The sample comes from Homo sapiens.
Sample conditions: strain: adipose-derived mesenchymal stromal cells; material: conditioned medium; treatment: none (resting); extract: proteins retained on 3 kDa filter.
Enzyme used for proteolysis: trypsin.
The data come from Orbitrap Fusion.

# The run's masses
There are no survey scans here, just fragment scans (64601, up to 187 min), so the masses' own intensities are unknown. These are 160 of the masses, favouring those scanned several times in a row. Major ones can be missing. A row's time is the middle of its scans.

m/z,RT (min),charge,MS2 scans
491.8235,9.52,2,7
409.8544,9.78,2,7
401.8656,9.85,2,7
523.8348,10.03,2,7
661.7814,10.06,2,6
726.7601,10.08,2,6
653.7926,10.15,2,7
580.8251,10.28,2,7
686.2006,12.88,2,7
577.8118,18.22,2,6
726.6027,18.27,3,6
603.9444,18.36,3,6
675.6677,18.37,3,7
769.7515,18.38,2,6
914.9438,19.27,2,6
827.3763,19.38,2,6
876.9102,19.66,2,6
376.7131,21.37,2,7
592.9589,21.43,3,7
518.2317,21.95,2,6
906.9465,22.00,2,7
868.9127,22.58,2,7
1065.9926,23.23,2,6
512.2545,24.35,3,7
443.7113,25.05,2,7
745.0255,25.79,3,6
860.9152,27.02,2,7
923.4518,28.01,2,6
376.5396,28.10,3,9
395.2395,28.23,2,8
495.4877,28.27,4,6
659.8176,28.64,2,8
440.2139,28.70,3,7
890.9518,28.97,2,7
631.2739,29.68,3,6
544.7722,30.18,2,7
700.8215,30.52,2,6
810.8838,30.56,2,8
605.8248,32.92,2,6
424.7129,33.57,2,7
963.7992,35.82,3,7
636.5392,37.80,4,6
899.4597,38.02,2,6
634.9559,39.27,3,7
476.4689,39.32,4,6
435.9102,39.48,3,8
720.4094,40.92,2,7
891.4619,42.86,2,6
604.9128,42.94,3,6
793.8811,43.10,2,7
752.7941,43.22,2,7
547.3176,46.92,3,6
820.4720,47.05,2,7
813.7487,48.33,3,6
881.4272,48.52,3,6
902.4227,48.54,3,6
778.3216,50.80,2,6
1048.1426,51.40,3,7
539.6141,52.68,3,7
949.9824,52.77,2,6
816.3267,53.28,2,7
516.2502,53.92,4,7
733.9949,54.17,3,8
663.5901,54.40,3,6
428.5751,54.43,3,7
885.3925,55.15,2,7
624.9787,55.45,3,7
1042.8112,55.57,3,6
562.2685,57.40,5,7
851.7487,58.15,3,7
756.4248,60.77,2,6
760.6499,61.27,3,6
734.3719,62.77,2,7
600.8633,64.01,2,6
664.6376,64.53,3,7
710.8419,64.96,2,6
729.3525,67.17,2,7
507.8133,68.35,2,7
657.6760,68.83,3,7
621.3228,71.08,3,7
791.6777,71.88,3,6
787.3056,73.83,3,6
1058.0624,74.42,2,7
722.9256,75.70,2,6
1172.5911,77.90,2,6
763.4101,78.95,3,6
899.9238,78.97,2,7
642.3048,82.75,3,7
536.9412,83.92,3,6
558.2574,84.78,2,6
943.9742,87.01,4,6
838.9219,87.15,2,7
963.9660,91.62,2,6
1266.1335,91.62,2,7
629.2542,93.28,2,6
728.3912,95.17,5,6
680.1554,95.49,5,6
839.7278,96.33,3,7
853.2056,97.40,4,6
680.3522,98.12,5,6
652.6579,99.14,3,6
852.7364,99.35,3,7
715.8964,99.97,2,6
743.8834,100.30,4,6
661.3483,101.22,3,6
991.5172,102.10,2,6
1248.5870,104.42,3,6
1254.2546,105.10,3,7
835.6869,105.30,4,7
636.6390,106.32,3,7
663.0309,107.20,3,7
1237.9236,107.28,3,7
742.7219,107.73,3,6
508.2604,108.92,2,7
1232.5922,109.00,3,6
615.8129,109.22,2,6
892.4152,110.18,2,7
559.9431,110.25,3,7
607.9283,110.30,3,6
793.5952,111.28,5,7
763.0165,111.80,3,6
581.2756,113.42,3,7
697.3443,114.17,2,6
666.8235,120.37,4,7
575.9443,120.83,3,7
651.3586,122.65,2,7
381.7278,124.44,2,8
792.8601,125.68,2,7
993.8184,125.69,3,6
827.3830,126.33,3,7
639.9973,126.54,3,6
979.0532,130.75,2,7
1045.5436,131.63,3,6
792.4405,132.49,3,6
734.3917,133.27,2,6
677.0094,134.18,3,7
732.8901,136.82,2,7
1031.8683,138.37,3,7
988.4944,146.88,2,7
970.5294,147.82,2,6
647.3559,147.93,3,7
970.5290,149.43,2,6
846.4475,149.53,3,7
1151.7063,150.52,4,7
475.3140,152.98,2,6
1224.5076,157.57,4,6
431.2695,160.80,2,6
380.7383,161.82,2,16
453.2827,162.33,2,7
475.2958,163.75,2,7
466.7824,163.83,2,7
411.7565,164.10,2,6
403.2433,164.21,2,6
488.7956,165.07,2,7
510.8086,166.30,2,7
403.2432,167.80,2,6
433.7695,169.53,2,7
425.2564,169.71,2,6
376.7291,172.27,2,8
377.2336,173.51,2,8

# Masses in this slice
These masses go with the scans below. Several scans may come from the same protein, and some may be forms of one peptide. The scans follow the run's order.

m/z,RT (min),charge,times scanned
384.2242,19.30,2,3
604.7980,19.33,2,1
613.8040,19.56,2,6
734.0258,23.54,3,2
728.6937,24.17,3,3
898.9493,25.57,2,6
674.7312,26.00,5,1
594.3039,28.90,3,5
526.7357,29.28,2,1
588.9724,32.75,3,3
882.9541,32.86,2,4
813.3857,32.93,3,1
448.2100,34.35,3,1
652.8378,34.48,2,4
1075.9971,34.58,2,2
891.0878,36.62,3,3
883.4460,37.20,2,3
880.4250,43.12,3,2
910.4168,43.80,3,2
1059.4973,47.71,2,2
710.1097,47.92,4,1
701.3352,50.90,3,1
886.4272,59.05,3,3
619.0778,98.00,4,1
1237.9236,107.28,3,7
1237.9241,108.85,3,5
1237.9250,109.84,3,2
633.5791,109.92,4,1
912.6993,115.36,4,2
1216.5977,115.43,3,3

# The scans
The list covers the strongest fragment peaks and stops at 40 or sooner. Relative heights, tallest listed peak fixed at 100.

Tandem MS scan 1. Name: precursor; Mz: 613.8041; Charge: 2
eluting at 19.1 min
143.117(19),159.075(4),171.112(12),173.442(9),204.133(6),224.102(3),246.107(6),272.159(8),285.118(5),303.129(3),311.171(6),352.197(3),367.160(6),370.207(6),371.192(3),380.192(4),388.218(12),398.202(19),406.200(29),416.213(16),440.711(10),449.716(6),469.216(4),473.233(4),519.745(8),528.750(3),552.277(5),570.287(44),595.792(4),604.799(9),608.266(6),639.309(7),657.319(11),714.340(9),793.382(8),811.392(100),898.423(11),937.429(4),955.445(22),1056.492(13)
Candidate: GLTGSPGSPGPDGK, 99%
Interpreted peaks:
143.117(19) a(2),159.075(4) int TG,171.112(12) b(2),173.442(9) none,204.133(6) y(2),224.102(3) none,246.107(6) int TGS,272.159(8) b(3),285.118(5) none,303.129(3) none,311.171(6) b(4)-H2O,352.197(3) none,367.160(6) int PGPD,370.207(6) none,371.192(3) none,380.192(4) none,388.218(12) a(5),398.202(19) b(5)-H2O,406.200(29) y(9)^2,416.213(16) b(5),440.711(10) y(10)-H2O^2,449.716(6) y(10)^2,469.216(4) y(11)-H2O^2,473.233(4) y(5),519.745(8) y(12)-H2O^2,528.750(3) y(12)^2,552.277(5) b(7)-H2O,570.287(44) b(7),595.792(4) none,604.799(9) precursor-H2O^2,608.266(6) none,639.309(7) b(8)-H2O,657.319(11) b(8),714.340(9) y(8),793.382(8) b(10)-H2O,811.392(100) b(10),898.423(11) y(10),937.429(4) y(11)-H2O,955.445(22) y(11),1056.492(13) y(12)

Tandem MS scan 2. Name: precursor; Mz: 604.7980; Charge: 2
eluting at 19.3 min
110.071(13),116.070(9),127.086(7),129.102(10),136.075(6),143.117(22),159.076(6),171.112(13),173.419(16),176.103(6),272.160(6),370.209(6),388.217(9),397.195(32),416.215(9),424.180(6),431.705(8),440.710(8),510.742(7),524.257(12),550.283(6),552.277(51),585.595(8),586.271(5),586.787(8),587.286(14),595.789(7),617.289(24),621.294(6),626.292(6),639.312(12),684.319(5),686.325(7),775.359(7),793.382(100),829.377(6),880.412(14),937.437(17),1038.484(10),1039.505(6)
Candidate: GLTGSPGSPGPD[Dehydrated]GK, 35%
Interpreted peaks:
110.071(13) none,116.070(9) none,127.086(7) none,129.102(10) y(1)-H2O,136.075(6) none,143.117(22) a(2),159.076(6) int TG,171.112(13) b(2),173.419(16) none,176.103(6) none,272.160(6) b(3),370.209(6) none,388.217(9) a(5),397.195(32) y(9)^2,416.215(9) b(5),424.180(6) none,431.705(8) y(10)-H2O^2,440.710(8) y(10)^2,510.742(7) y(12)-H2O^2,524.257(12) none,550.283(6) none,552.277(51) y(6),585.595(8) none,586.271(5) none,586.787(8) none,587.286(14) none,595.789(7) precursor-H2O^2,617.289(24) none,621.294(6) y(7)-H2O,626.292(6) none,639.312(12) y(7),684.319(5) none,686.325(7) none,775.359(7) none,793.382(100) y(9),829.377(6) none,880.412(14) y(10),937.437(17) y(11),1038.484(10) y(12),1039.505(6) none

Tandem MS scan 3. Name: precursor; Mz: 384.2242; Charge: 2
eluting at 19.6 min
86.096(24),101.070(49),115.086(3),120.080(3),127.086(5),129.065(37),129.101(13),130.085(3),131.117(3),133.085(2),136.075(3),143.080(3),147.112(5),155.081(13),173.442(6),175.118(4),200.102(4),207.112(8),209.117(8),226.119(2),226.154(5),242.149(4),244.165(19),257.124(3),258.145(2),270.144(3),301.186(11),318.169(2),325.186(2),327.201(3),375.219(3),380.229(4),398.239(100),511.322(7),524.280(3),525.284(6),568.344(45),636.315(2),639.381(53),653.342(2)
Candidate: GAAGLPGPK, 99%
Interpreted peaks:
86.096(24) imm. L/I,101.070(49) a(2),115.086(3) int AA-CO,120.080(3) none,127.086(5) int PG-CO,129.065(37) b(2),129.101(13) y(1)-H2O,130.085(3) y(1)-NH3,131.117(3) none,133.085(2) none,136.075(3) none,143.080(3) int AA,147.112(5) y(1),155.081(13) int PG,173.442(6) none,175.118(4) none,200.102(4) b(3),207.112(8) none,209.117(8) none,226.119(2) none,226.154(5) y(2)-H2O,242.149(4) int AGL,244.165(19) y(2),257.124(3) b(4),258.145(2) none,270.144(3) none,301.186(11) y(3),318.169(2) none,325.186(2) int GLPG,327.201(3) none,375.219(3) precursor-H2O^2,380.229(4) y(4)-H2O,398.239(100) y(4),511.322(7) y(5),524.280(3) b(7),525.284(6) none,568.344(45) y(6),636.315(2) none,639.381(53) y(7),653.342(2) none

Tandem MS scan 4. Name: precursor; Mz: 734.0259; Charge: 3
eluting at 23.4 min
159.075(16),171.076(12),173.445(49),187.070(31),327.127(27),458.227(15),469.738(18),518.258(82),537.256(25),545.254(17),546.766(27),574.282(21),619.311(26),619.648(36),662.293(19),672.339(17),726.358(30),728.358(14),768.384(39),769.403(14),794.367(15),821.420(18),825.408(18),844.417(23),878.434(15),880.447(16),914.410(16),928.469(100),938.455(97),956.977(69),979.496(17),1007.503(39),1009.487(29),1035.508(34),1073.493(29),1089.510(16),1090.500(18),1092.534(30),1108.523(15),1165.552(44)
Candidate: GETGPAGRPGEVGPP[Oxidation]GPP[Oxidation]GPAGEK, 45%; else GETGPAGRPGEVGPP[Oxidation]GPPGP[Oxidation]AGEK, 30%
Localization is not certain.
Interpreted peaks for the first candidate:
159.075(16) a(2),171.076(12) int P[Oxidation]G,173.445(49) none,187.070(31) b(2),327.127(27) b(4)-H2O,458.227(15) none,469.738(18) y(10)^2,518.258(82) y(11)^2,537.256(25) none,545.254(17) none,546.766(27) y(12)^2,574.282(21) b(13)-H2O^2,619.311(26) none,619.648(36) none,662.293(19) none,672.339(17) none,726.358(30) b(8),728.358(14) precursor-NH3^3,768.384(39) y(8),769.403(14) none,794.367(15) none,821.420(18) none,825.408(18) y(9),844.417(23) y(18)^2,878.434(15) none,880.447(16) none,914.410(16) none,928.469(100) y(20)^2,938.455(97) y(10),956.977(69) y(21)^2,979.496(17) none,1007.503(39) y(22)^2,1009.487(29) b(11),1035.508(34) y(11),1073.493(29) none,1089.510(16) none,1090.500(18) none,1092.534(30) y(12),1108.523(15) b(12),1165.552(44) b(13)

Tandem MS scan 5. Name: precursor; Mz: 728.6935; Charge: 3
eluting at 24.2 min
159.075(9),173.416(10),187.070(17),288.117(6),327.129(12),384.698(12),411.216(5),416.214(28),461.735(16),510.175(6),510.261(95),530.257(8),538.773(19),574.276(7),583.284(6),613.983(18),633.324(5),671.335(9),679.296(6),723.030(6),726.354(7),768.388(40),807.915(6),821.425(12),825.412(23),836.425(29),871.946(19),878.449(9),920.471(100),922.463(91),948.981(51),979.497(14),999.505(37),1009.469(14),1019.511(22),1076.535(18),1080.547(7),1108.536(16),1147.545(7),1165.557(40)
Candidate: GETGPAGRPGEVGPPGPP[Oxidation]GPAGEK, 60%; else GETGPAGRPGEVGPPGPPGP[Oxidation]AGEK, 10%
Localization is not certain.
Interpreted peaks for the first candidate:
159.075(9) a(2),173.416(10) none,187.070(17) b(2),288.117(6) b(3),327.129(12) b(4)-H2O,384.698(12) y(8)^2,411.216(5) none,416.214(28) none,461.735(16) y(10)^2,510.175(6) none,510.261(95) y(11)^2,530.257(8) y(12)-NH3^2,538.773(19) y(12)^2,574.276(7) b(13)-H2O^2,583.284(6) b(13)^2,613.983(18) none,633.324(5) none,671.335(9) y(7),679.296(6) none,723.030(6) none,726.354(7) b(8),768.388(40) y(8),807.915(6) y(17)^2,821.425(12) none,825.412(23) y(9),836.425(29) y(18)^2,871.946(19) y(19)^2,878.449(9) none,920.471(100) y(20)^2,922.463(91) y(10),948.981(51) y(21)^2,979.497(14) none,999.505(37) y(22)^2,1009.469(14) b(11),1019.511(22) y(11),1076.535(18) y(12),1080.547(7) a(12),1108.536(16) b(12),1147.545(7) b(13)-H2O,1165.557(40) b(13)

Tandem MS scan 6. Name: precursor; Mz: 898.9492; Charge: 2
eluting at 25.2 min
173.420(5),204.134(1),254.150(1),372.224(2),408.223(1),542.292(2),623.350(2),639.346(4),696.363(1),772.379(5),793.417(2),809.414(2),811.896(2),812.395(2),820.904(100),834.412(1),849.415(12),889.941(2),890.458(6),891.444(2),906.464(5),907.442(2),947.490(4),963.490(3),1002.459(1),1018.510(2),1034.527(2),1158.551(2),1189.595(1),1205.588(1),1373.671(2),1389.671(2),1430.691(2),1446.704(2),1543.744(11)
Candidate: VGPPGPSGNAGPP[Oxidation]GPP[Oxidation]GPAGK, 70%
Interpreted peaks:
173.420(5) none,204.134(1) y(2),254.150(1) b(3),372.224(2) y(4),408.223(1) b(5),542.292(2) y(6),623.350(2) none,639.346(4) y(7),696.363(1) y(8),772.379(5) y(18)^2,793.417(2) none,809.414(2) y(9),811.896(2) y(19)-H2O^2,812.395(2) y(19)-NH3^2,820.904(100) y(19)^2,834.412(1) b(10),849.415(12) y(20)^2,889.941(2) precursor-H2O^2,890.458(6) none,891.444(2) none,906.464(5) y(10),907.442(2) none,947.490(4) none,963.490(3) y(11),1002.459(1) none,1018.510(2) none,1034.527(2) y(12),1158.551(2) b(14),1189.595(1) none,1205.588(1) y(14),1373.671(2) none,1389.671(2) y(16),1430.691(2) none,1446.704(2) y(17),1543.744(11) y(18)

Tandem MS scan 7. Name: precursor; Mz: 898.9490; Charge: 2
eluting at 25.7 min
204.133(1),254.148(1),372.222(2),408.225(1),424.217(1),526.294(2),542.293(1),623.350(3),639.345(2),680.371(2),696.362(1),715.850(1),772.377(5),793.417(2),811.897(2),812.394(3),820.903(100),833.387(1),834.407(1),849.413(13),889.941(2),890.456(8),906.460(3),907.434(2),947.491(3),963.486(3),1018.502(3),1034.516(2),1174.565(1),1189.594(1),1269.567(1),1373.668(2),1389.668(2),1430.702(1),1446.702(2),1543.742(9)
Candidate: VGPP[Oxidation]GPSGNAGPP[Oxidation]GPPGPAGK, 40%; else VGPP[Oxidation]GPSGNAGPPGPP[Oxidation]GPAGK, 30%
Localization is not certain.
Interpreted peaks for the first candidate:
204.133(1) y(2),254.148(1) b(3),372.222(2) y(4),408.225(1) none,424.217(1) b(5),526.294(2) y(6),542.293(1) none,623.350(3) y(7),639.345(2) none,680.371(2) y(8),696.362(1) none,715.850(1) y(17)^2,772.377(5) y(18)^2,793.417(2) y(9),811.897(2) y(19)-H2O^2,812.394(3) y(19)-NH3^2,820.903(100) y(19)^2,833.387(1) b(10)-NH3,834.407(1) none,849.413(13) y(20)^2,889.941(2) precursor-H2O^2,890.456(8) none,906.460(3) none,907.434(2) b(11),947.491(3) y(11),963.486(3) none,1018.502(3) none,1034.516(2) none,1174.565(1) none,1189.594(1) y(14),1269.567(1) none,1373.668(2) y(16),1389.668(2) none,1430.702(1) y(17),1446.702(2) none,1543.742(9) y(18)

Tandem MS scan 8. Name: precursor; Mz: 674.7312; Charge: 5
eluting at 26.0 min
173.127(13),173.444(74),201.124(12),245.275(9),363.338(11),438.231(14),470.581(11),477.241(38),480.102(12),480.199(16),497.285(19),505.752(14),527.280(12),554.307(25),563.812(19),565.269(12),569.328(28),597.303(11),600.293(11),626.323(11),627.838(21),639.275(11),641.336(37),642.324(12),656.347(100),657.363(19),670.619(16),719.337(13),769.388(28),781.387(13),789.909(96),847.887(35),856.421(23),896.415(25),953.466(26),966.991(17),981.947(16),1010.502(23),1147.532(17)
Candidate: unidentified

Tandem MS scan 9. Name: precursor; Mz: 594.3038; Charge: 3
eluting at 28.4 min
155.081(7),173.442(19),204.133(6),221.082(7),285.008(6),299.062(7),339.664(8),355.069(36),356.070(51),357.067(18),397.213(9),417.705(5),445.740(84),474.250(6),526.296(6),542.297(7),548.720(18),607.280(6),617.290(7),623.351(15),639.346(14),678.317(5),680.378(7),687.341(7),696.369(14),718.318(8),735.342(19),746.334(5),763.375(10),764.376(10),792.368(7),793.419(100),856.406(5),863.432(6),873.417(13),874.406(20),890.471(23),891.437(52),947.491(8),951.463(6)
Candidate: VGPPGPSGNAGPPGPP[Oxidation]GPAGK, 40%; else VGPPGPSGNAGPP[Oxidation]GPPGPAGK, 20%; else VGPPGPSGNAGPPGP[Oxidation]PGPAGK, 5%
Localization is not certain.
Interpreted peaks for the first candidate:
155.081(7) int GP,173.442(19) none,204.133(6) y(2),221.082(7) none,285.008(6) none,299.062(7) none,339.664(8) none,355.069(36) none,356.070(51) none,357.067(18) none,397.213(9) y(9)^2,417.705(5) none,445.740(84) y(10)^2,474.250(6) y(11)^2,526.296(6) none,542.297(7) y(6),548.720(18) none,607.280(6) none,617.290(7) none,623.351(15) none,639.346(14) y(7),678.317(5) none,680.378(7) none,687.341(7) y(16)^2,696.369(14) y(8),718.318(8) none,735.342(19) none,746.334(5) none,763.375(10) b(9),764.376(10) y(18)^2,792.368(7) none,793.419(100) y(9),856.406(5) none,863.432(6) a(11),873.417(13) b(11)-H2O,874.406(20) b(11)-NH3,890.471(23) y(10),891.437(52) b(11),947.491(8) y(11),951.463(6) none

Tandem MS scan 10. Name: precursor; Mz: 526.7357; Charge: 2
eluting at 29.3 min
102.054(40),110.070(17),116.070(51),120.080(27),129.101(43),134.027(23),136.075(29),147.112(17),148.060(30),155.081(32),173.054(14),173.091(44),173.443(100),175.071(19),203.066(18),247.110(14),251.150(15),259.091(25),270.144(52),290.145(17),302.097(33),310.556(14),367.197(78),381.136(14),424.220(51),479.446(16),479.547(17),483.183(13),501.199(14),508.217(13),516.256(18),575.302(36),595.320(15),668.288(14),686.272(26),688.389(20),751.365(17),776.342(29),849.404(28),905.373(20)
Candidate: DGEAGAQGPPGP, 99%
Interpreted peaks:
102.054(40) imm. E,110.070(17) none,116.070(51) y(1),120.080(27) none,129.101(43) none,134.027(23) none,136.075(29) none,147.112(17) none,148.060(30) none,155.081(32) y(2)-H2O,173.054(14) b(2),173.091(44) y(2),173.443(100) none,175.071(19) none,203.066(18) none,247.110(14) none,251.150(15) none,259.091(25) none,270.144(52) y(3),290.145(17) none,302.097(33) b(3),310.556(14) none,367.197(78) y(4),381.136(14) none,424.220(51) y(5),479.446(16) none,479.547(17) none,483.183(13) b(6)-H2O,501.199(14) b(6),508.217(13) none,516.256(18) none,575.302(36) none,595.320(15) none,668.288(14) none,686.272(26) b(8),688.389(20) none,751.365(17) y(9),776.342(29) none,849.404(28) none,905.373(20) none

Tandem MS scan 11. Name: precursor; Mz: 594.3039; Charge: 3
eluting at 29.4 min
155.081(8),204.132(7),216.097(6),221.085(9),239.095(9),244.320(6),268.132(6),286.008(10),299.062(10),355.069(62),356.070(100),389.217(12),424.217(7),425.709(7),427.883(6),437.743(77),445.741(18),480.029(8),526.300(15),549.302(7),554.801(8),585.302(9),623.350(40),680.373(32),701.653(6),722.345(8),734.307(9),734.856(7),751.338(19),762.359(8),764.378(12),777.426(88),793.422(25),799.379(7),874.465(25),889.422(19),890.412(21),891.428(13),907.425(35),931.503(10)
Candidate: VGPP[Oxidation]GPSGNAGPPGPPGPAGK, 35%
Interpreted peaks:
155.081(8) int GP,204.132(7) y(2),216.097(6) none,221.085(9) none,239.095(9) none,244.320(6) none,268.132(6) none,286.008(10) none,299.062(10) none,355.069(62) none,356.070(100) none,389.217(12) y(9)^2,424.217(7) b(5),425.709(7) none,427.883(6) none,437.743(77) y(10)^2,445.741(18) none,480.029(8) none,526.300(15) y(6),549.302(7) none,554.801(8) none,585.302(9) none,623.350(40) y(7),680.373(32) y(8),701.653(6) none,722.345(8) none,734.307(9) none,734.856(7) none,751.338(19) none,762.359(8) none,764.378(12) y(18)^2,777.426(88) y(9),793.422(25) none,799.379(7) none,874.465(25) y(10),889.422(19) b(11)-H2O,890.412(21) b(11)-NH3,891.428(13) none,907.425(35) b(11),931.503(10) y(11)

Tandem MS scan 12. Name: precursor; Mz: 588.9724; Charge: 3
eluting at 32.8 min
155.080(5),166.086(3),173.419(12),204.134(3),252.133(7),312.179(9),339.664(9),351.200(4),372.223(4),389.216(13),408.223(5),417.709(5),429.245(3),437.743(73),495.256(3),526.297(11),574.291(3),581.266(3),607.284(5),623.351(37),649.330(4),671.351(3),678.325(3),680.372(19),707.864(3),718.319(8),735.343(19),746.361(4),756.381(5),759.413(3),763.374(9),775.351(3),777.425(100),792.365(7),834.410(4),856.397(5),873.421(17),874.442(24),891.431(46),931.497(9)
Candidate: VGPPGPSGNAGPPGPPGPAGK, 99%
Interpreted peaks:
155.080(5) int GP,166.086(3) none,173.419(12) none,204.134(3) y(2),252.133(7) int GPP,312.179(9) y(7)^2,339.664(9) none,351.200(4) b(4),372.223(4) y(4),389.216(13) y(9)^2,408.223(5) b(5),417.709(5) none,429.245(3) y(5),437.743(73) y(10)^2,495.256(3) none,526.297(11) y(6),574.291(3) none,581.266(3) none,607.284(5) none,623.351(37) y(7),649.330(4) b(8),671.351(3) none,678.325(3) none,680.372(19) y(8),707.864(3) none,718.319(8) none,735.343(19) none,746.361(4) none,756.381(5) y(18)^2,759.413(3) none,763.374(9) b(9),775.351(3) none,777.425(100) y(9),792.365(7) none,834.410(4) b(10),856.397(5) none,873.421(17) b(11)-H2O,874.442(24) none,891.431(46) b(11),931.497(9) y(11)

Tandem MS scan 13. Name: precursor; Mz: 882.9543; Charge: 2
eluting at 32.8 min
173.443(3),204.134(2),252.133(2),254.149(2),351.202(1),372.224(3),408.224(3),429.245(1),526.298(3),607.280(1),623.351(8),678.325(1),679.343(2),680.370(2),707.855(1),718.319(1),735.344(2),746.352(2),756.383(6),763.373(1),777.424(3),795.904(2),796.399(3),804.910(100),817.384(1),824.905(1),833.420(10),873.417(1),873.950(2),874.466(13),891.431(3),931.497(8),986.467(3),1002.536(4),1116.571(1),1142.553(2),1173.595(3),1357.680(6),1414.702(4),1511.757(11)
The same neutral mass as scan 12, in a different charge state and at about the same time. Shared peaks include scan 12's y(4), y(5), y(6), y(7), y(8), y(9), y(11) and y(18)^2.
Candidate: VGPPGPSGNAGPPGPPGPAGK, 99%
Interpreted peaks:
173.443(3) none,204.134(2) y(2),252.133(2) int GPP,254.149(2) b(3),351.202(1) b(4),372.224(3) y(4),408.224(3) b(5),429.245(1) y(5),526.298(3) y(6),607.280(1) none,623.351(8) y(7),678.325(1) none,679.343(2) y(16)^2,680.370(2) y(8),707.855(1) y(17)^2,718.319(1) none,735.344(2) none,746.352(2) b(9)-NH3,756.383(6) y(18)^2,763.373(1) b(9),777.424(3) y(9),795.904(2) y(19)-H2O^2,796.399(3) y(19)-NH3^2,804.910(100) y(19)^2,817.384(1) b(10)-NH3,824.905(1) y(20)-NH3^2,833.420(10) y(20)^2,873.417(1) b(11)-H2O,873.950(2) precursor-H2O^2,874.466(13) none,891.431(3) b(11),931.497(8) y(11),986.467(3) none,1002.536(4) y(12),1116.571(1) y(13),1142.553(2) b(14),1173.595(3) y(14),1357.680(6) y(16),1414.702(4) y(17),1511.757(11) y(18)

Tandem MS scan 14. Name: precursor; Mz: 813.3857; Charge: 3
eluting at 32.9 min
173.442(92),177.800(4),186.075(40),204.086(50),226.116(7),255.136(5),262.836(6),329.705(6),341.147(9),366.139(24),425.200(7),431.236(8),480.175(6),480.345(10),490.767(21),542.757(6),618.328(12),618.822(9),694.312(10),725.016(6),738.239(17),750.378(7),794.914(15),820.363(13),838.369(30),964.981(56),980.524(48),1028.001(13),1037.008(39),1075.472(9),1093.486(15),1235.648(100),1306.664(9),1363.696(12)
Candidate: no reliable match

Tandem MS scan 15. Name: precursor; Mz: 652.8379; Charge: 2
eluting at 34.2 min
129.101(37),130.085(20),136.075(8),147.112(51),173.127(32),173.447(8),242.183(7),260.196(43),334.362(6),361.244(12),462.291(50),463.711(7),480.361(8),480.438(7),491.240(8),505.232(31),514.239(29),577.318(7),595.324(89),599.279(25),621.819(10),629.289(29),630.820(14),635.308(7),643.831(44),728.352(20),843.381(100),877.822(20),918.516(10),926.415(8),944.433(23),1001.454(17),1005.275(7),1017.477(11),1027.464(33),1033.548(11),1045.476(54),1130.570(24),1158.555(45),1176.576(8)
Candidate: DRDLEVDTTLK, 99%
Interpreted peaks:
129.101(37) y(1)-H2O,130.085(20) y(1)-NH3,136.075(8) none,147.112(51) y(1),173.127(32) none,173.447(8) none,242.183(7) none,260.196(43) y(2),334.362(6) none,361.244(12) y(3),462.291(50) y(4),463.711(7) b(8)-H2O^2,480.361(8) none,480.438(7) none,491.240(8) none,505.232(31) none,514.239(29) b(9)-H2O^2,577.318(7) y(5),595.324(89) y(10)^2,599.279(25) none,621.819(10) none,629.289(29) b(5),630.820(14) none,635.308(7) none,643.831(44) precursor-H2O^2,728.352(20) b(6),843.381(100) b(7),877.822(20) none,918.516(10) y(8),926.415(8) b(8)-H2O,944.433(23) b(8),1001.454(17) none,1005.275(7) none,1017.477(11) a(9),1027.464(33) b(9)-H2O,1033.548(11) y(9),1045.476(54) b(9),1130.570(24) a(10),1158.555(45) b(10),1176.576(8) none

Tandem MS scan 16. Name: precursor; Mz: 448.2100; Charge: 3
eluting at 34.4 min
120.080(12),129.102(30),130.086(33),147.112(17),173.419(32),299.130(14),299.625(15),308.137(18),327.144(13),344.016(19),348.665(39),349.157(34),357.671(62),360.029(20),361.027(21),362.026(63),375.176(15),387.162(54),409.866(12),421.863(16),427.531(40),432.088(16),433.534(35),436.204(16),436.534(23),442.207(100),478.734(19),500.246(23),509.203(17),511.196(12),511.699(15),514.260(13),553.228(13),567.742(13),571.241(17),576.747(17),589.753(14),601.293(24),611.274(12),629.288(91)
Candidate: DRDLEVDTTLK and a calcium ion in place of two protons (+37.947 Da), position not fixed by the fragments, 90%
Interpreted peaks:
120.080(12) none,129.102(30) y(1)-H2O,130.086(33) y(1)-NH3,147.112(17) y(1),173.419(32) none,299.130(14) y(5)-H2O^2,299.625(15) y(5)-NH3^2,308.137(18) y(5)^2,327.144(13) none,344.016(19) none,348.665(39) y(6)-H2O^2,349.157(34) y(6)-NH3^2,357.671(62) y(6)^2,360.029(20) none,361.027(21) none,362.026(63) none,375.176(15) none,387.162(54) b(3),409.866(12) y(10)^3,421.863(16) none,427.531(40) none,432.088(16) none,433.534(35) none,436.204(16) none,436.534(23) none,442.207(100) precursor-H2O^3,478.734(19) y(8)^2,500.246(23) b(4),509.203(17) none,511.196(12) none,511.699(15) none,514.260(13) int RDLE,553.228(13) none,567.742(13) none,571.241(17) none,576.747(17) none,589.753(14) b(10)-H2O^2,601.293(24) a(5),611.274(12) b(5)-H2O,629.288(91) b(5)

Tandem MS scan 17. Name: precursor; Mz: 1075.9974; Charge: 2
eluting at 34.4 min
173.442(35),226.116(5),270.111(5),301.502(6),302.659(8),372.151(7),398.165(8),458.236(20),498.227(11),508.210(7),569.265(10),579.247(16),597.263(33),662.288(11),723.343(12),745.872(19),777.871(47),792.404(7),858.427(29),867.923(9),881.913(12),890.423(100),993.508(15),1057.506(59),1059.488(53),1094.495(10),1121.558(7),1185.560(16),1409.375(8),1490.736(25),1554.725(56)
Candidate: GDAGAPGAPGSQGAPGLQGM[Oxidation]PGER, 90%
Interpreted peaks:
173.442(35) none,226.116(5) int GAP,270.111(5) none,301.502(6) none,302.659(8) none,372.151(7) b(5),398.165(8) none,458.236(20) y(4),498.227(11) int PGSQGA,508.210(7) b(7)-H2O,569.265(10) a(8),579.247(16) b(8)-H2O,597.263(33) b(8),662.288(11) y(6),723.343(12) none,745.872(19) y(16)-CH4SO^2,777.871(47) y(16)^2,792.404(7) none,858.427(29) y(19)-CH4SO^2,867.923(9) none,881.913(12) y(19)-NH3^2,890.423(100) y(19)^2,993.508(15) y(10)-CH4SO,1057.506(59) y(10),1059.488(53) none,1094.495(10) b(14),1121.558(7) none,1185.560(16) y(12),1409.375(8) none,1490.736(25) y(16)-CH4SO,1554.725(56) y(16)

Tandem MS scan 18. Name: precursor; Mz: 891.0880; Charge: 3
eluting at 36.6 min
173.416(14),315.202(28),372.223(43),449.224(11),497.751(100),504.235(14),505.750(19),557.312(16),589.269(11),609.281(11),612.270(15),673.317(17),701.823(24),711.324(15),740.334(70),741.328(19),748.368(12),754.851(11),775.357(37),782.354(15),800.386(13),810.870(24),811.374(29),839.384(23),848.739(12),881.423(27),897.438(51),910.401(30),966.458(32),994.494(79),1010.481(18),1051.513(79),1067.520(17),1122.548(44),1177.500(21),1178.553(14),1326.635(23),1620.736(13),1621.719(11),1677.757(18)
Candidate: GAPGDRGEP[Oxidation]GPP[Oxidation]GPAGFAGPPGADGQPGAK, 35%
Interpreted peaks:
173.416(14) none,315.202(28) none,372.223(43) y(4),449.224(11) y(10)^2,497.751(100) y(11)^2,504.235(14) b(11)^2,505.750(19) none,557.312(16) y(6),589.269(11) b(13)^2,609.281(11) none,612.270(15) int PGDRGE,673.317(17) b(15)^2,701.823(24) b(16)^2,711.324(15) none,740.334(70) b(8),741.328(19) none,748.368(12) none,754.851(11) none,775.357(37) b(17)^2,782.354(15) none,800.386(13) y(9),810.870(24) b(18)^2,811.374(29) b(18)^2 13C,839.384(23) b(19)^2,848.739(12) none,881.423(27) y(20)^2,897.438(51) y(10),910.401(30) b(10),966.458(32) y(22)^2,994.494(79) y(11),1010.481(18) none,1051.513(79) y(12),1067.520(17) none,1122.548(44) y(13),1177.500(21) none,1178.553(14) none,1326.635(23) y(15),1620.736(13) b(18),1621.719(11) none,1677.757(18) b(19)

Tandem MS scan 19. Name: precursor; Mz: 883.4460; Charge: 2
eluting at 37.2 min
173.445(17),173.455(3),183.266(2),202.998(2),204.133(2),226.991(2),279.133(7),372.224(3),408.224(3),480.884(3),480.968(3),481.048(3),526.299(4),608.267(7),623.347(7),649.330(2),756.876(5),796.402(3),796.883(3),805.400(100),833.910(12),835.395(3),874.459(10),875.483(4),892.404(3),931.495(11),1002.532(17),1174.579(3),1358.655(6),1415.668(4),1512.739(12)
Relative to scan 12, this peptide measures about 0.98 Da heavier. The peaks in common include that scan's b(5), b(8), y(2), y(4), y(6), y(7) and y(11). Moved by the same mass, divided by the ion's charge: scan 12's b(10) to 835.40, b(11) to 892.40, y(18)^2 to 756.88.
Candidate: VGPPGPSGN[Deamidated]AGPPGPPGPAGK, 99%
Interpreted peaks:
173.445(17) none,173.455(3) none,183.266(2) none,202.998(2) none,204.133(2) y(2),226.991(2) none,279.133(7) none,372.224(3) y(4),408.224(3) b(5),480.884(3) none,480.968(3) none,481.048(3) none,526.299(4) y(6),608.267(7) none,623.347(7) y(7),649.330(2) b(8),756.876(5) y(18)^2,796.402(3) y(19)-H2O^2,796.883(3) y(19)-NH3^2,805.400(100) y(19)^2,833.910(12) y(20)^2,835.395(3) b(10),874.459(10) none,875.483(4) none,892.404(3) b(11),931.495(11) y(11),1002.532(17) y(12),1174.579(3) y(14),1358.655(6) y(16),1415.668(4) y(17),1512.739(12) y(18)

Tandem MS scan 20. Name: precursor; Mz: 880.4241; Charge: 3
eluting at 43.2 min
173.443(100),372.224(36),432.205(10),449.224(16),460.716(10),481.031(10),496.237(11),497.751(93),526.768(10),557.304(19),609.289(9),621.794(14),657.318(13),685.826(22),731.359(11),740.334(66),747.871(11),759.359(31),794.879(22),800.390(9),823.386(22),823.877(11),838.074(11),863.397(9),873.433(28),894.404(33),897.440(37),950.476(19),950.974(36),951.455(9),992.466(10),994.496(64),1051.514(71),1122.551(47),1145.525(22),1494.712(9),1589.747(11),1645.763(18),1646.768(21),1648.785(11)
Candidate: GAPGDRGEPGPPGPAGFAGPPGADGQPGAK, 90%
Interpreted peaks:
173.443(100) none,372.224(36) y(4),432.205(10) none,449.224(16) y(10)^2,460.716(10) none,481.031(10) none,496.237(11) b(11)^2,497.751(93) y(11)^2,526.768(10) none,557.304(19) y(6),609.289(9) none,621.794(14) b(14)^2,657.318(13) b(15)^2,685.826(22) b(16)^2,731.359(11) none,740.334(66) b(8),747.871(11) y(17)^2,759.359(31) b(17)^2,794.879(22) b(18)^2,800.390(9) y(9),823.386(22) b(19)^2,823.877(11) none,838.074(11) none,863.397(9) b(20)-NH3^2,873.433(28) y(20)^2,894.404(33) b(10),897.440(37) y(10),950.476(19) y(22)^2,950.974(36) y(22)^2 13C,951.455(9) none,992.466(10) none,994.496(64) y(11),1051.514(71) y(12),1122.551(47) y(13),1145.525(22) b(13),1494.712(9) none,1589.747(11) none,1645.763(18) b(19),1646.768(21) b(19) 13C,1648.785(11) none

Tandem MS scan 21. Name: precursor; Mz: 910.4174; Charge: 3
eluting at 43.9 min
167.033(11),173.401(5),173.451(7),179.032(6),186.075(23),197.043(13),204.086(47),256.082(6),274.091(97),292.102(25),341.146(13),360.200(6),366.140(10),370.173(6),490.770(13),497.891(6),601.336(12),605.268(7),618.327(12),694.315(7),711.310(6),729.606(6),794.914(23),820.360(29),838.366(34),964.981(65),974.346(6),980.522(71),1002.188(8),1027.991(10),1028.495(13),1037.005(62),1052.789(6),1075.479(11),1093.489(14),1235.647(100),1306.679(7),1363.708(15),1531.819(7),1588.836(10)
Candidate: GSPGADGPAGAPGTPGPQGIAGQR plus O-linked sugar of composition HexNAc1Hex1NeuAc1 (+656.228 Da), site not determined, 90%
Interpreted peaks:
167.033(11) none,173.401(5) none,173.451(7) none,179.032(6) none,186.075(23) HexNAc-H2O oxonium,197.043(13) none,204.086(47) HexNAc oxonium,256.082(6) none,274.091(97) NeuAc-H2O oxonium,292.102(25) NeuAc oxonium,341.146(13) int PGAD,360.200(6) y(3),366.140(10) HexHexNAc oxonium,370.173(6) b(5),490.770(13) y(10)^2,497.891(6) none,601.336(12) y(6),605.268(7) none,618.327(12) y(13)^2,694.315(7) none,711.310(6) none,729.606(6) none,794.914(23) y(18)^2,820.360(29) b(11)-H2O,838.366(34) b(11),964.981(65) y(22)^2,974.346(6) none,980.522(71) y(10),1002.188(8) none,1027.991(10) none,1028.495(13) none,1037.005(62) Y0^2,1052.789(6) none,1075.479(11) b(14)-H2O,1093.489(14) b(14),1235.647(100) y(13),1306.679(7) y(14),1363.708(15) y(15),1531.819(7) y(17),1588.836(10) y(18)

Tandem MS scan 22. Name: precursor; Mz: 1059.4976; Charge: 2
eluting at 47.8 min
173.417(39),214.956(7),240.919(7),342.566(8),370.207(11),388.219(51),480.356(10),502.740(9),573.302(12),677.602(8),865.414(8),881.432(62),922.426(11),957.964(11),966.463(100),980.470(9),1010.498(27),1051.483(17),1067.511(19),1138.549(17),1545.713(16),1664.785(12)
Candidate: GEP[Oxidation]GPPGPAGFAGPPGADGQP[Oxidation]GAK, 35%
Interpreted peaks:
173.417(39) none,214.956(7) none,240.919(7) none,342.566(8) none,370.207(11) y(4)-H2O,388.219(51) y(4),480.356(10) none,502.740(9) none,573.302(12) y(6),677.602(8) none,865.414(8) none,881.432(62) y(20)^2,922.426(11) none,957.964(11) y(22)-NH3^2,966.463(100) y(22)^2,980.470(9) none,1010.498(27) y(11),1051.483(17) b(12),1067.511(19) y(12),1138.549(17) y(13),1545.713(16) b(18),1664.785(12) y(19)

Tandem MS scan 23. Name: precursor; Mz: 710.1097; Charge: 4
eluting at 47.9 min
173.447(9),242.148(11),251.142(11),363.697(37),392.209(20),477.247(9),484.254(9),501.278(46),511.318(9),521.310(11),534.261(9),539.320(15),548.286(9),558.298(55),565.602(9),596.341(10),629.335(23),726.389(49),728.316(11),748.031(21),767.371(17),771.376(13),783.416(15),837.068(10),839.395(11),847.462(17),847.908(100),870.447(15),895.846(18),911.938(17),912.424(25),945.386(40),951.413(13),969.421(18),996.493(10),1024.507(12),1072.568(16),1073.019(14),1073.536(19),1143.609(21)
Candidate: GLTGPIGPPGPAGAPGDKGESGPSGPAGPTGAR, 90%
Interpreted peaks:
173.447(9) none,242.148(11) none,251.142(11) y(5)^2,363.697(37) y(8)^2,392.209(20) y(9)^2,477.247(9) int PPGPAG,484.254(9) y(11)^2,501.278(46) y(5),511.318(9) none,521.310(11) b(6)-H2O,534.261(9) none,539.320(15) b(6),548.286(9) none,558.298(55) y(6),565.602(9) y(19)^3,596.341(10) b(7),629.335(23) y(7),726.389(49) y(8),728.316(11) none,748.031(21) y(26)^3,767.371(17) none,771.376(13) none,783.416(15) y(9),837.068(10) none,839.395(11) y(19)-NH3^2,847.462(17) b(10),847.908(100) y(19)^2,870.447(15) y(10),895.846(18) none,911.938(17) y(21)^2,912.424(25) none,945.386(40) none,951.413(13) none,969.421(18) none,996.493(10) none,1024.507(12) y(12),1072.568(16) b(13),1073.019(14) y(25)^2,1073.536(19) none,1143.609(21) b(14)

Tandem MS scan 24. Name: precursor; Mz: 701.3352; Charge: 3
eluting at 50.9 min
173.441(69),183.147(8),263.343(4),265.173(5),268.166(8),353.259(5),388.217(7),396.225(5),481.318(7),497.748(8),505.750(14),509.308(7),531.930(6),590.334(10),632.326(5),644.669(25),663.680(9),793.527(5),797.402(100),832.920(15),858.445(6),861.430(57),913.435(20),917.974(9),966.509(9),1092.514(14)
Candidate: GEPGPPGPAGFAGPPGADGQP[Oxidation]GAK, 35%
Interpreted peaks:
173.441(69) none,183.147(8) none,263.343(4) none,265.173(5) none,268.166(8) none,353.259(5) none,388.217(7) y(4),396.225(5) none,481.318(7) none,497.748(8) none,505.750(14) y(11)^2,509.308(7) none,531.930(6) none,590.334(10) none,632.326(5) none,644.669(25) none,663.680(9) none,793.527(5) none,797.402(100) none,832.920(15) y(19)^2,858.445(6) none,861.430(57) none,913.435(20) y(10),917.974(9) none,966.509(9) none,1092.514(14) b(13)

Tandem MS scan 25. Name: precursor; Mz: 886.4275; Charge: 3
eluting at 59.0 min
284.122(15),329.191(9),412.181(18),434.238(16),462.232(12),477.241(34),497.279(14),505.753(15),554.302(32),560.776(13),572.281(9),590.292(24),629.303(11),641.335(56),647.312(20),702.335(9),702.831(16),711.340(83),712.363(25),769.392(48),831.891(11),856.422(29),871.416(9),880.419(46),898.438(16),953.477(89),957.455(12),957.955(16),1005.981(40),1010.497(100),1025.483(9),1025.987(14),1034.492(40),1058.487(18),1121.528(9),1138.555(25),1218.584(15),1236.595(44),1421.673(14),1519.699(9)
Candidate: GFSGLQGPPGPPGSPGEQGPSGASGPAGPR, 99%
Interpreted peaks:
284.122(15) int PGE,329.191(9) y(3),412.181(18) int PGEQ,434.238(16) a(5),462.232(12) b(5),477.241(34) y(11)^2,497.279(14) y(5),505.753(15) y(12)^2,554.302(32) y(6),560.776(13) y(13)-H2O^2,572.281(9) b(6)-H2O,590.292(24) b(6),629.303(11) b(7)-H2O,641.335(56) y(7),647.312(20) b(7),702.335(9) y(16)-H2O^2,702.831(16) y(16)-NH3^2,711.340(83) y(16)^2,712.363(25) none,769.392(48) y(9),831.891(11) y(19)^2,856.422(29) y(10),871.416(9) y(20)-H2O^2,880.419(46) y(20)^2,898.438(16) b(10),953.477(89) y(11),957.455(12) y(22)^2,957.955(16) y(22)^2 13C,1005.981(40) y(23)^2,1010.497(100) y(12),1025.483(9) y(24)-H2O^2,1025.987(14) y(24)-NH3^2,1034.492(40) y(24)^2,1058.487(18) none,1121.528(9) y(13)-NH3,1138.555(25) y(13),1218.584(15) b(14)-H2O,1236.595(44) b(14),1421.673(14) y(16),1519.699(9) b(17)

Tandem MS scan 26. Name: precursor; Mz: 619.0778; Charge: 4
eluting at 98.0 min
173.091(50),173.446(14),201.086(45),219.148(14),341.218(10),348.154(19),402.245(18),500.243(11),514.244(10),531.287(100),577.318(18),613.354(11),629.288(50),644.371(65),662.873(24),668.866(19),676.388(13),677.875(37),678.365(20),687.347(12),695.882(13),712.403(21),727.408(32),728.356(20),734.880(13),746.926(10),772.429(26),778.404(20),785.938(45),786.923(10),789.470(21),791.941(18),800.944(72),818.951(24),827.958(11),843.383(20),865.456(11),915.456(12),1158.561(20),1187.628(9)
Compared with scan 15, this peptide measures about 1168.62 Da heavier. Shared peaks include scan 15's b(5), b(6), b(7) and b(10).
Candidate: DRDLEVDTTLKSLSQQIENIR, 99%
Interpreted peaks:
173.091(50) none,173.446(14) none,201.086(45) none,219.148(14) none,341.218(10) none,348.154(19) none,402.245(18) y(3),500.243(11) b(4),514.244(10) none,531.287(100) y(4),577.318(18) none,613.354(11) none,629.288(50) b(5),644.371(65) y(5),662.873(24) none,668.866(19) none,676.388(13) none,677.875(37) none,678.365(20) none,687.347(12) b(12)^2,695.882(13) none,712.403(21) none,727.408(32) none,728.356(20) b(6),734.880(13) b(13)-H2O^2,746.926(10) none,772.429(26) y(6),778.404(20) b(14)-H2O^2,785.938(45) none,786.923(10) none,789.470(21) none,791.941(18) none,800.944(72) none,818.951(24) none,827.958(11) none,843.383(20) b(7),865.456(11) none,915.456(12) b(16)^2,1158.561(20) b(10),1187.628(9) y(10)

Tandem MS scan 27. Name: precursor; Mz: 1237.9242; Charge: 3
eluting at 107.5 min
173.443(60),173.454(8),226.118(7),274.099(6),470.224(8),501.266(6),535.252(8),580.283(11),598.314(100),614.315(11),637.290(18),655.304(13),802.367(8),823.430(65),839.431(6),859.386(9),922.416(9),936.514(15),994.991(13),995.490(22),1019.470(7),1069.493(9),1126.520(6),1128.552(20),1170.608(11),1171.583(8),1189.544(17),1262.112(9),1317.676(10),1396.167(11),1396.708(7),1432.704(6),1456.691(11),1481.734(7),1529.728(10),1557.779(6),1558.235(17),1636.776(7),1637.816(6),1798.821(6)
Candidate: TGDAGPVGPP[Oxidation]GPP[Oxidation]GP[Oxidation]PGPP[Oxidation]GPPSAGFDFSFLPQPPQEK, 20%; else TGDAGPVGP[Oxidation]PGPP[Oxidation]GPP[Oxidation]GPP[Oxidation]GPPSAGFDFSFLPQPPQEK, 20%
Localization is not certain.
Interpreted peaks for the first candidate:
173.443(60) none,173.454(8) none,226.118(7) int PQ,274.099(6) b(3),470.224(8) none,501.266(6) y(4),535.252(8) int PP[Oxidation]GPP[Oxidation]G,580.283(11) none,598.314(100) y(5),614.315(11) none,637.290(18) b(8)-H2O,655.304(13) b(8),802.367(8) none,823.430(65) y(7),839.431(6) none,859.386(9) none,922.416(9) b(11),936.514(15) y(8),994.991(13) y(18)^2,995.490(22) y(18)^2 13C,1019.470(7) b(12),1069.493(9) none,1126.520(6) none,1128.552(20) y(21)^2,1170.608(11) y(10),1171.583(8) none,1189.544(17) b(14),1262.112(9) y(24)^2,1317.676(10) y(11),1396.167(11) none,1396.708(7) none,1432.704(6) y(12),1456.691(11) b(17),1481.734(7) none,1529.728(10) none,1557.779(6) none,1558.235(17) none,1636.776(7) y(14),1637.816(6) none,1798.821(6) none

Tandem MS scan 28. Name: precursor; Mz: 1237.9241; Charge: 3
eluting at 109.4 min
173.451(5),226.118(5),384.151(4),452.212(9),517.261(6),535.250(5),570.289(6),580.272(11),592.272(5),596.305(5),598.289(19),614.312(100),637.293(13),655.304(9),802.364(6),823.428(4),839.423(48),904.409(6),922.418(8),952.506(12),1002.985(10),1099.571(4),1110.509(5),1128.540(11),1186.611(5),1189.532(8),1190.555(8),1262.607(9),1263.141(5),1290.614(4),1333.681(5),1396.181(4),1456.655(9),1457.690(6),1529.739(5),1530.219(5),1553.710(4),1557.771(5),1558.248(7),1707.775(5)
Candidate: TGDAGPVGPP[Oxidation]GPP[Oxidation]GPP[Oxidation]GPPGPPSAGFDFSFLPQPP[Oxidation]QEK, 35%
Interpreted peaks:
173.451(5) none,226.118(5) int PQ,384.151(4) b(5)-H2O,452.212(9) none,517.261(6) y(4),535.250(5) int PP[Oxidation]GPP[Oxidation]G,570.289(6) a(7),580.272(11) b(7)-H2O,592.272(5) none,596.305(5) y(5)-H2O,598.289(19) b(7),614.312(100) y(5),637.293(13) b(8)-H2O,655.304(9) b(8),802.364(6) none,823.428(4) none,839.423(48) y(7),904.409(6) b(11)-H2O,922.418(8) b(11),952.506(12) y(8),1002.985(10) y(18)^2,1099.571(4) y(9),1110.509(5) none,1128.540(11) y(21)^2,1186.611(5) y(10),1189.532(8) b(14),1190.555(8) none,1262.607(9) none,1263.141(5) none,1290.614(4) y(25)^2,1333.681(5) y(11),1396.181(4) none,1456.655(9) b(17),1457.690(6) none,1529.739(5) none,1530.219(5) none,1553.710(4) b(18),1557.771(5) y(31)^2,1558.248(7) none,1707.775(5) b(20)

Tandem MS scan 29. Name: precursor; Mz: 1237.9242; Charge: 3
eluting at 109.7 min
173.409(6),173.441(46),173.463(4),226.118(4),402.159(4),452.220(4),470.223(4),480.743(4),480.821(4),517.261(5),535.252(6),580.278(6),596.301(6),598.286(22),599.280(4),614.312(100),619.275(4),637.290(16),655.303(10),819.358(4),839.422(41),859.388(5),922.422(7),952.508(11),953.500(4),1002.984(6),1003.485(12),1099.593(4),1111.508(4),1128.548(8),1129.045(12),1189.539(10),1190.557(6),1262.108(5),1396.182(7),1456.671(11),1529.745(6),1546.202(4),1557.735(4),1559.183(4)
Candidate: TGDAGPVGPP[Oxidation]GP[Oxidation]PGP[Oxidation]PGPPGPPSAGFDFSFLPQPP[Oxidation]QEK, 10%; else TGDAGPVGP[Oxidation]PGPP[Oxidation]GP[Oxidation]PGPPGPPSAGFDFSFLPQPP[Oxidation]QEK, 10%; else TGDAGPVGP[Oxidation]PGP[Oxidation]PGPP[Oxidation]GPPGPPSAGFDFSFLPQPP[Oxidation]QEK, 10%
Localization is not certain.
Interpreted peaks for the first candidate:
173.409(6) none,173.441(46) none,173.463(4) none,226.118(4) int PQ,402.159(4) b(5),452.220(4) none,470.223(4) none,480.743(4) none,480.821(4) none,517.261(5) y(4),535.252(6) int PP[Oxidation]GP[Oxidation]PG,580.278(6) b(7)-H2O,596.301(6) y(5)-H2O,598.286(22) b(7),599.280(4) none,614.312(100) y(5),619.275(4) none,637.290(16) b(8)-H2O,655.303(10) b(8),819.358(4) none,839.422(41) y(7),859.388(5) none,922.422(7) b(11),952.508(11) y(8),953.500(4) none,1002.984(6) y(18)^2,1003.485(12) y(18)^2 13C,1099.593(4) none,1111.508(4) none,1128.548(8) y(21)^2,1129.045(12) y(21)^2 13C,1189.539(10) b(14),1190.557(6) none,1262.108(5) y(24)^2,1396.182(7) none,1456.671(11) b(17),1529.745(6) none,1546.202(4) none,1557.735(4) y(31)^2,1559.183(4) none

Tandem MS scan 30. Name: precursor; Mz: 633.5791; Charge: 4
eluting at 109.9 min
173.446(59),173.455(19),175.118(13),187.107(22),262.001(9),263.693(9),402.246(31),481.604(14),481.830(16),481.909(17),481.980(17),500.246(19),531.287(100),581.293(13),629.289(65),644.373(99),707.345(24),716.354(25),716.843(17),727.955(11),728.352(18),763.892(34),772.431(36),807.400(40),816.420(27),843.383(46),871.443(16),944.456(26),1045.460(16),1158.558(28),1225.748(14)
Against scan 26, the neutral mass is about 58.01 Da heavier. Recurring here: scan 26's b(5), b(6), b(7), b(10), y(3), y(4), y(5) and y(6). Moved by the same mass, divided by the ion's charge: scan 26's b(12)^2 to 716.35, b(16)^2 to 944.46.
Candidate: DRDLEVDTTLK[Carboxymethyl]SLSQQIENIR, 70%
Interpreted peaks:
173.446(59) none,173.455(19) none,175.118(13) y(1),187.107(22) none,262.001(9) none,263.693(9) none,402.246(31) y(3),481.604(14) none,481.830(16) none,481.909(17) none,481.980(17) none,500.246(19) b(4),531.287(100) y(4),581.293(13) none,629.289(65) b(5),644.373(99) y(5),707.345(24) b(12)-H2O^2,716.354(25) b(12)^2,716.843(17) none,727.955(11) none,728.352(18) b(6),763.892(34) b(13)-H2O^2,772.431(36) y(6),807.400(40) b(14)-H2O^2,816.420(27) b(14)^2,843.383(46) b(7),871.443(16) b(15)-H2O^2,944.456(26) b(16)^2,1045.460(16) none,1158.558(28) b(10),1225.748(14) none

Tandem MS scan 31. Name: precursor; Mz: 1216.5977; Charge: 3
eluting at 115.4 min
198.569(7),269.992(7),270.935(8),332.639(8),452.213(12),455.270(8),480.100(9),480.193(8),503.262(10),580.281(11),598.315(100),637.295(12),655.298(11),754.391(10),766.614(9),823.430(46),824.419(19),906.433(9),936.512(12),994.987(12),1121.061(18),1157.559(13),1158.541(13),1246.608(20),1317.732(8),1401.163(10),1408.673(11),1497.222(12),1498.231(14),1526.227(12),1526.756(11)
Candidate: TGDAGPVGPPGPPGPPGPPGPPSAGFDFSFLPQPPQEK, 60%
Interpreted peaks:
198.569(7) none,269.992(7) none,270.935(8) none,332.639(8) none,452.213(12) int PPQE,455.270(8) none,480.100(9) none,480.193(8) none,503.262(10) int PPGPPG,580.281(11) b(7)-H2O,598.315(100) y(5),637.295(12) b(8)-H2O,655.298(11) b(8),754.391(10) none,766.614(9) none,823.430(46) y(7),824.419(19) none,906.433(9) b(11),936.512(12) y(8),994.987(12) y(18)^2,1121.061(18) none,1157.559(13) b(14),1158.541(13) none,1246.608(20) none,1317.732(8) none,1401.163(10) none,1408.673(11) b(17),1497.222(12) y(30)^2,1498.231(14) none,1526.227(12) none,1526.756(11) none

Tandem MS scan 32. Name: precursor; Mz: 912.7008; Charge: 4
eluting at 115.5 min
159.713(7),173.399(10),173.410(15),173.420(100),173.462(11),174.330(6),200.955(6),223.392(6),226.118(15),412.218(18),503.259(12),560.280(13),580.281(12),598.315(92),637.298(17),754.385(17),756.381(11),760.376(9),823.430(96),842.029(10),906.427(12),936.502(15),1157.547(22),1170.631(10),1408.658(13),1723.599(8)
Candidate: TGDAGPVGPPGPPGPPGPPGPPSAGFDFSFLPQPPQEK, 60%
Interpreted peaks:
159.713(7) none,173.399(10) none,173.410(15) none,173.420(100) none,173.462(11) none,174.330(6) none,200.955(6) none,223.392(6) none,226.118(15) int PQ,412.218(18) y(7)^2,503.259(12) int PPGPPG,560.280(13) none,580.281(12) b(7)-H2O,598.315(92) y(5),637.298(17) b(8)-H2O,754.385(17) none,756.381(11) none,760.376(9) none,823.430(96) y(7),842.029(10) none,906.427(12) b(11),936.502(15) y(8),1157.547(22) b(14),1170.631(10) y(10),1408.658(13) b(17),1723.599(8) none

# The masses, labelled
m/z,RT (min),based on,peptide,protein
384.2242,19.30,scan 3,GAAGLPGPK,COL1A1
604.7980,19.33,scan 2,GLTGSPGSPGPD[Dehydrated]GK (only a guess),"COL1A1, if the peptide is right"
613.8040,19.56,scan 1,GLTGSPGSPGPDGK,COL1A1
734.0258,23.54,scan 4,GETGPAGRPGEVGPP[Oxidation]GPP[Oxidation]GPAGEK (only a guess),"COL1A1, if the peptide is right"
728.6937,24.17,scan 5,GETGPAGRPGEVGPPGPP[Oxidation]GPAGEK (uncertain),"COL1A1, if the peptide is right"
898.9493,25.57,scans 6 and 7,VGPPGPSGNAGPP[Oxidation]GPP[Oxidation]GPAGK (uncertain),"COL1A1, if the peptide is right"
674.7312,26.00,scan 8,unassigned,-
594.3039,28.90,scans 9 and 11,VGPPGPSGNAGPPGPP[Oxidation]GPAGK (only a guess),"COL1A1, if the peptide is right"
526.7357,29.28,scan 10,DGEAGAQGPPGP,COL1A1
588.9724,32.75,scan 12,VGPPGPSGNAGPPGPPGPAGK,COL1A1
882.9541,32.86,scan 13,VGPPGPSGNAGPPGPPGPAGK,COL1A1
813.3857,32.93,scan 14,unassigned,-
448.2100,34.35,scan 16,"DRDLEVDTTLK, carrying a calcium ion in place of two protons (+37.947 Da) at an undetermined site",COL1A1
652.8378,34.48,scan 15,DRDLEVDTTLK,COL1A1
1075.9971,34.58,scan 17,GDAGAPGAPGSQGAPGLQGM[Oxidation]PGER,COL1A1
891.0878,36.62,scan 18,GAPGDRGEP[Oxidation]GPP[Oxidation]GPAGFAGPPGADGQPGAK (only a guess),"COL1A1, if the peptide is right"
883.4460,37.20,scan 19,VGPPGPSGN[Deamidated]AGPPGPPGPAGK,COL1A1
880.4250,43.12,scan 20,GAPGDRGEPGPPGPAGFAGPPGADGQPGAK,COL1A1
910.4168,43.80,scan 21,"GSPGADGPAGAPGTPGPQGIAGQR, carrying O-linked sugar of composition HexNAc1Hex1NeuAc1 (+656.228 Da) at an undetermined site",COL1A1
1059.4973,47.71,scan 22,GEP[Oxidation]GPPGPAGFAGPPGADGQP[Oxidation]GAK (only a guess),"COL1A1, if the peptide is right"
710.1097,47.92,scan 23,GLTGPIGPPGPAGAPGDKGESGPSGPAGPTGAR,COL1A1
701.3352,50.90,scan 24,GEPGPPGPAGFAGPPGADGQP[Oxidation]GAK (only a guess),"COL1A1, if the peptide is right"
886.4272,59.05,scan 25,GFSGLQGPPGPPGSPGEQGPSGASGPAGPR,COL1A1
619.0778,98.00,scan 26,DRDLEVDTTLKSLSQQIENIR,COL1A1
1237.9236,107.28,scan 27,TGDAGPVGPP[Oxidation]GPP[Oxidation]GP[Oxidation]PGPP[Oxidation]GPPSAGFDFSFLPQPPQEK (only a guess),"COL1A1, if the peptide is right"
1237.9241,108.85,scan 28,TGDAGPVGPP[Oxidation]GPP[Oxidation]GPP[Oxidation]GPPGPPSAGFDFSFLPQPP[Oxidation]QEK (only a guess),"COL1A1, if the peptide is right"
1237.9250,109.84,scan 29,TGDAGPVGPP[Oxidation]GP[Oxidation]PGP[Oxidation]PGPPGPPSAGFDFSFLPQPP[Oxidation]QEK (only a guess),"COL1A1, if the peptide is right"
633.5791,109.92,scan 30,DRDLEVDTTLK[Carboxymethyl]SLSQQIENIR (uncertain),"COL1A1, if the peptide is right"
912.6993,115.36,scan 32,TGDAGPVGPPGPPGPPGPPGPPSAGFDFSFLPQPPQEK (uncertain),"COL1A1, if the peptide is right"
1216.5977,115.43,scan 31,TGDAGPVGPPGPPGPPGPPGPPSAGFDFSFLPQPPQEK (uncertain),"COL1A1, if the peptide is right"

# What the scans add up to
- Scans 1, 3, 10, 12, 13, 15, 16, 17, 19, 20, 21, 23, 25 and 26: 11 peptides of Collagen alpha-1(I) chain (COL1A1, P02452). These scans cover residues 539-552, 613-624, 710-742, 764-826, 883-903, 935-958, 1112-1141 and 1226-1246 of its 1464 residues. Scans 2, 4, 5, 6, 7, 9, 11, 18, 22, 24, 27, 28, 29, 30, 31 and 32 may belong here too.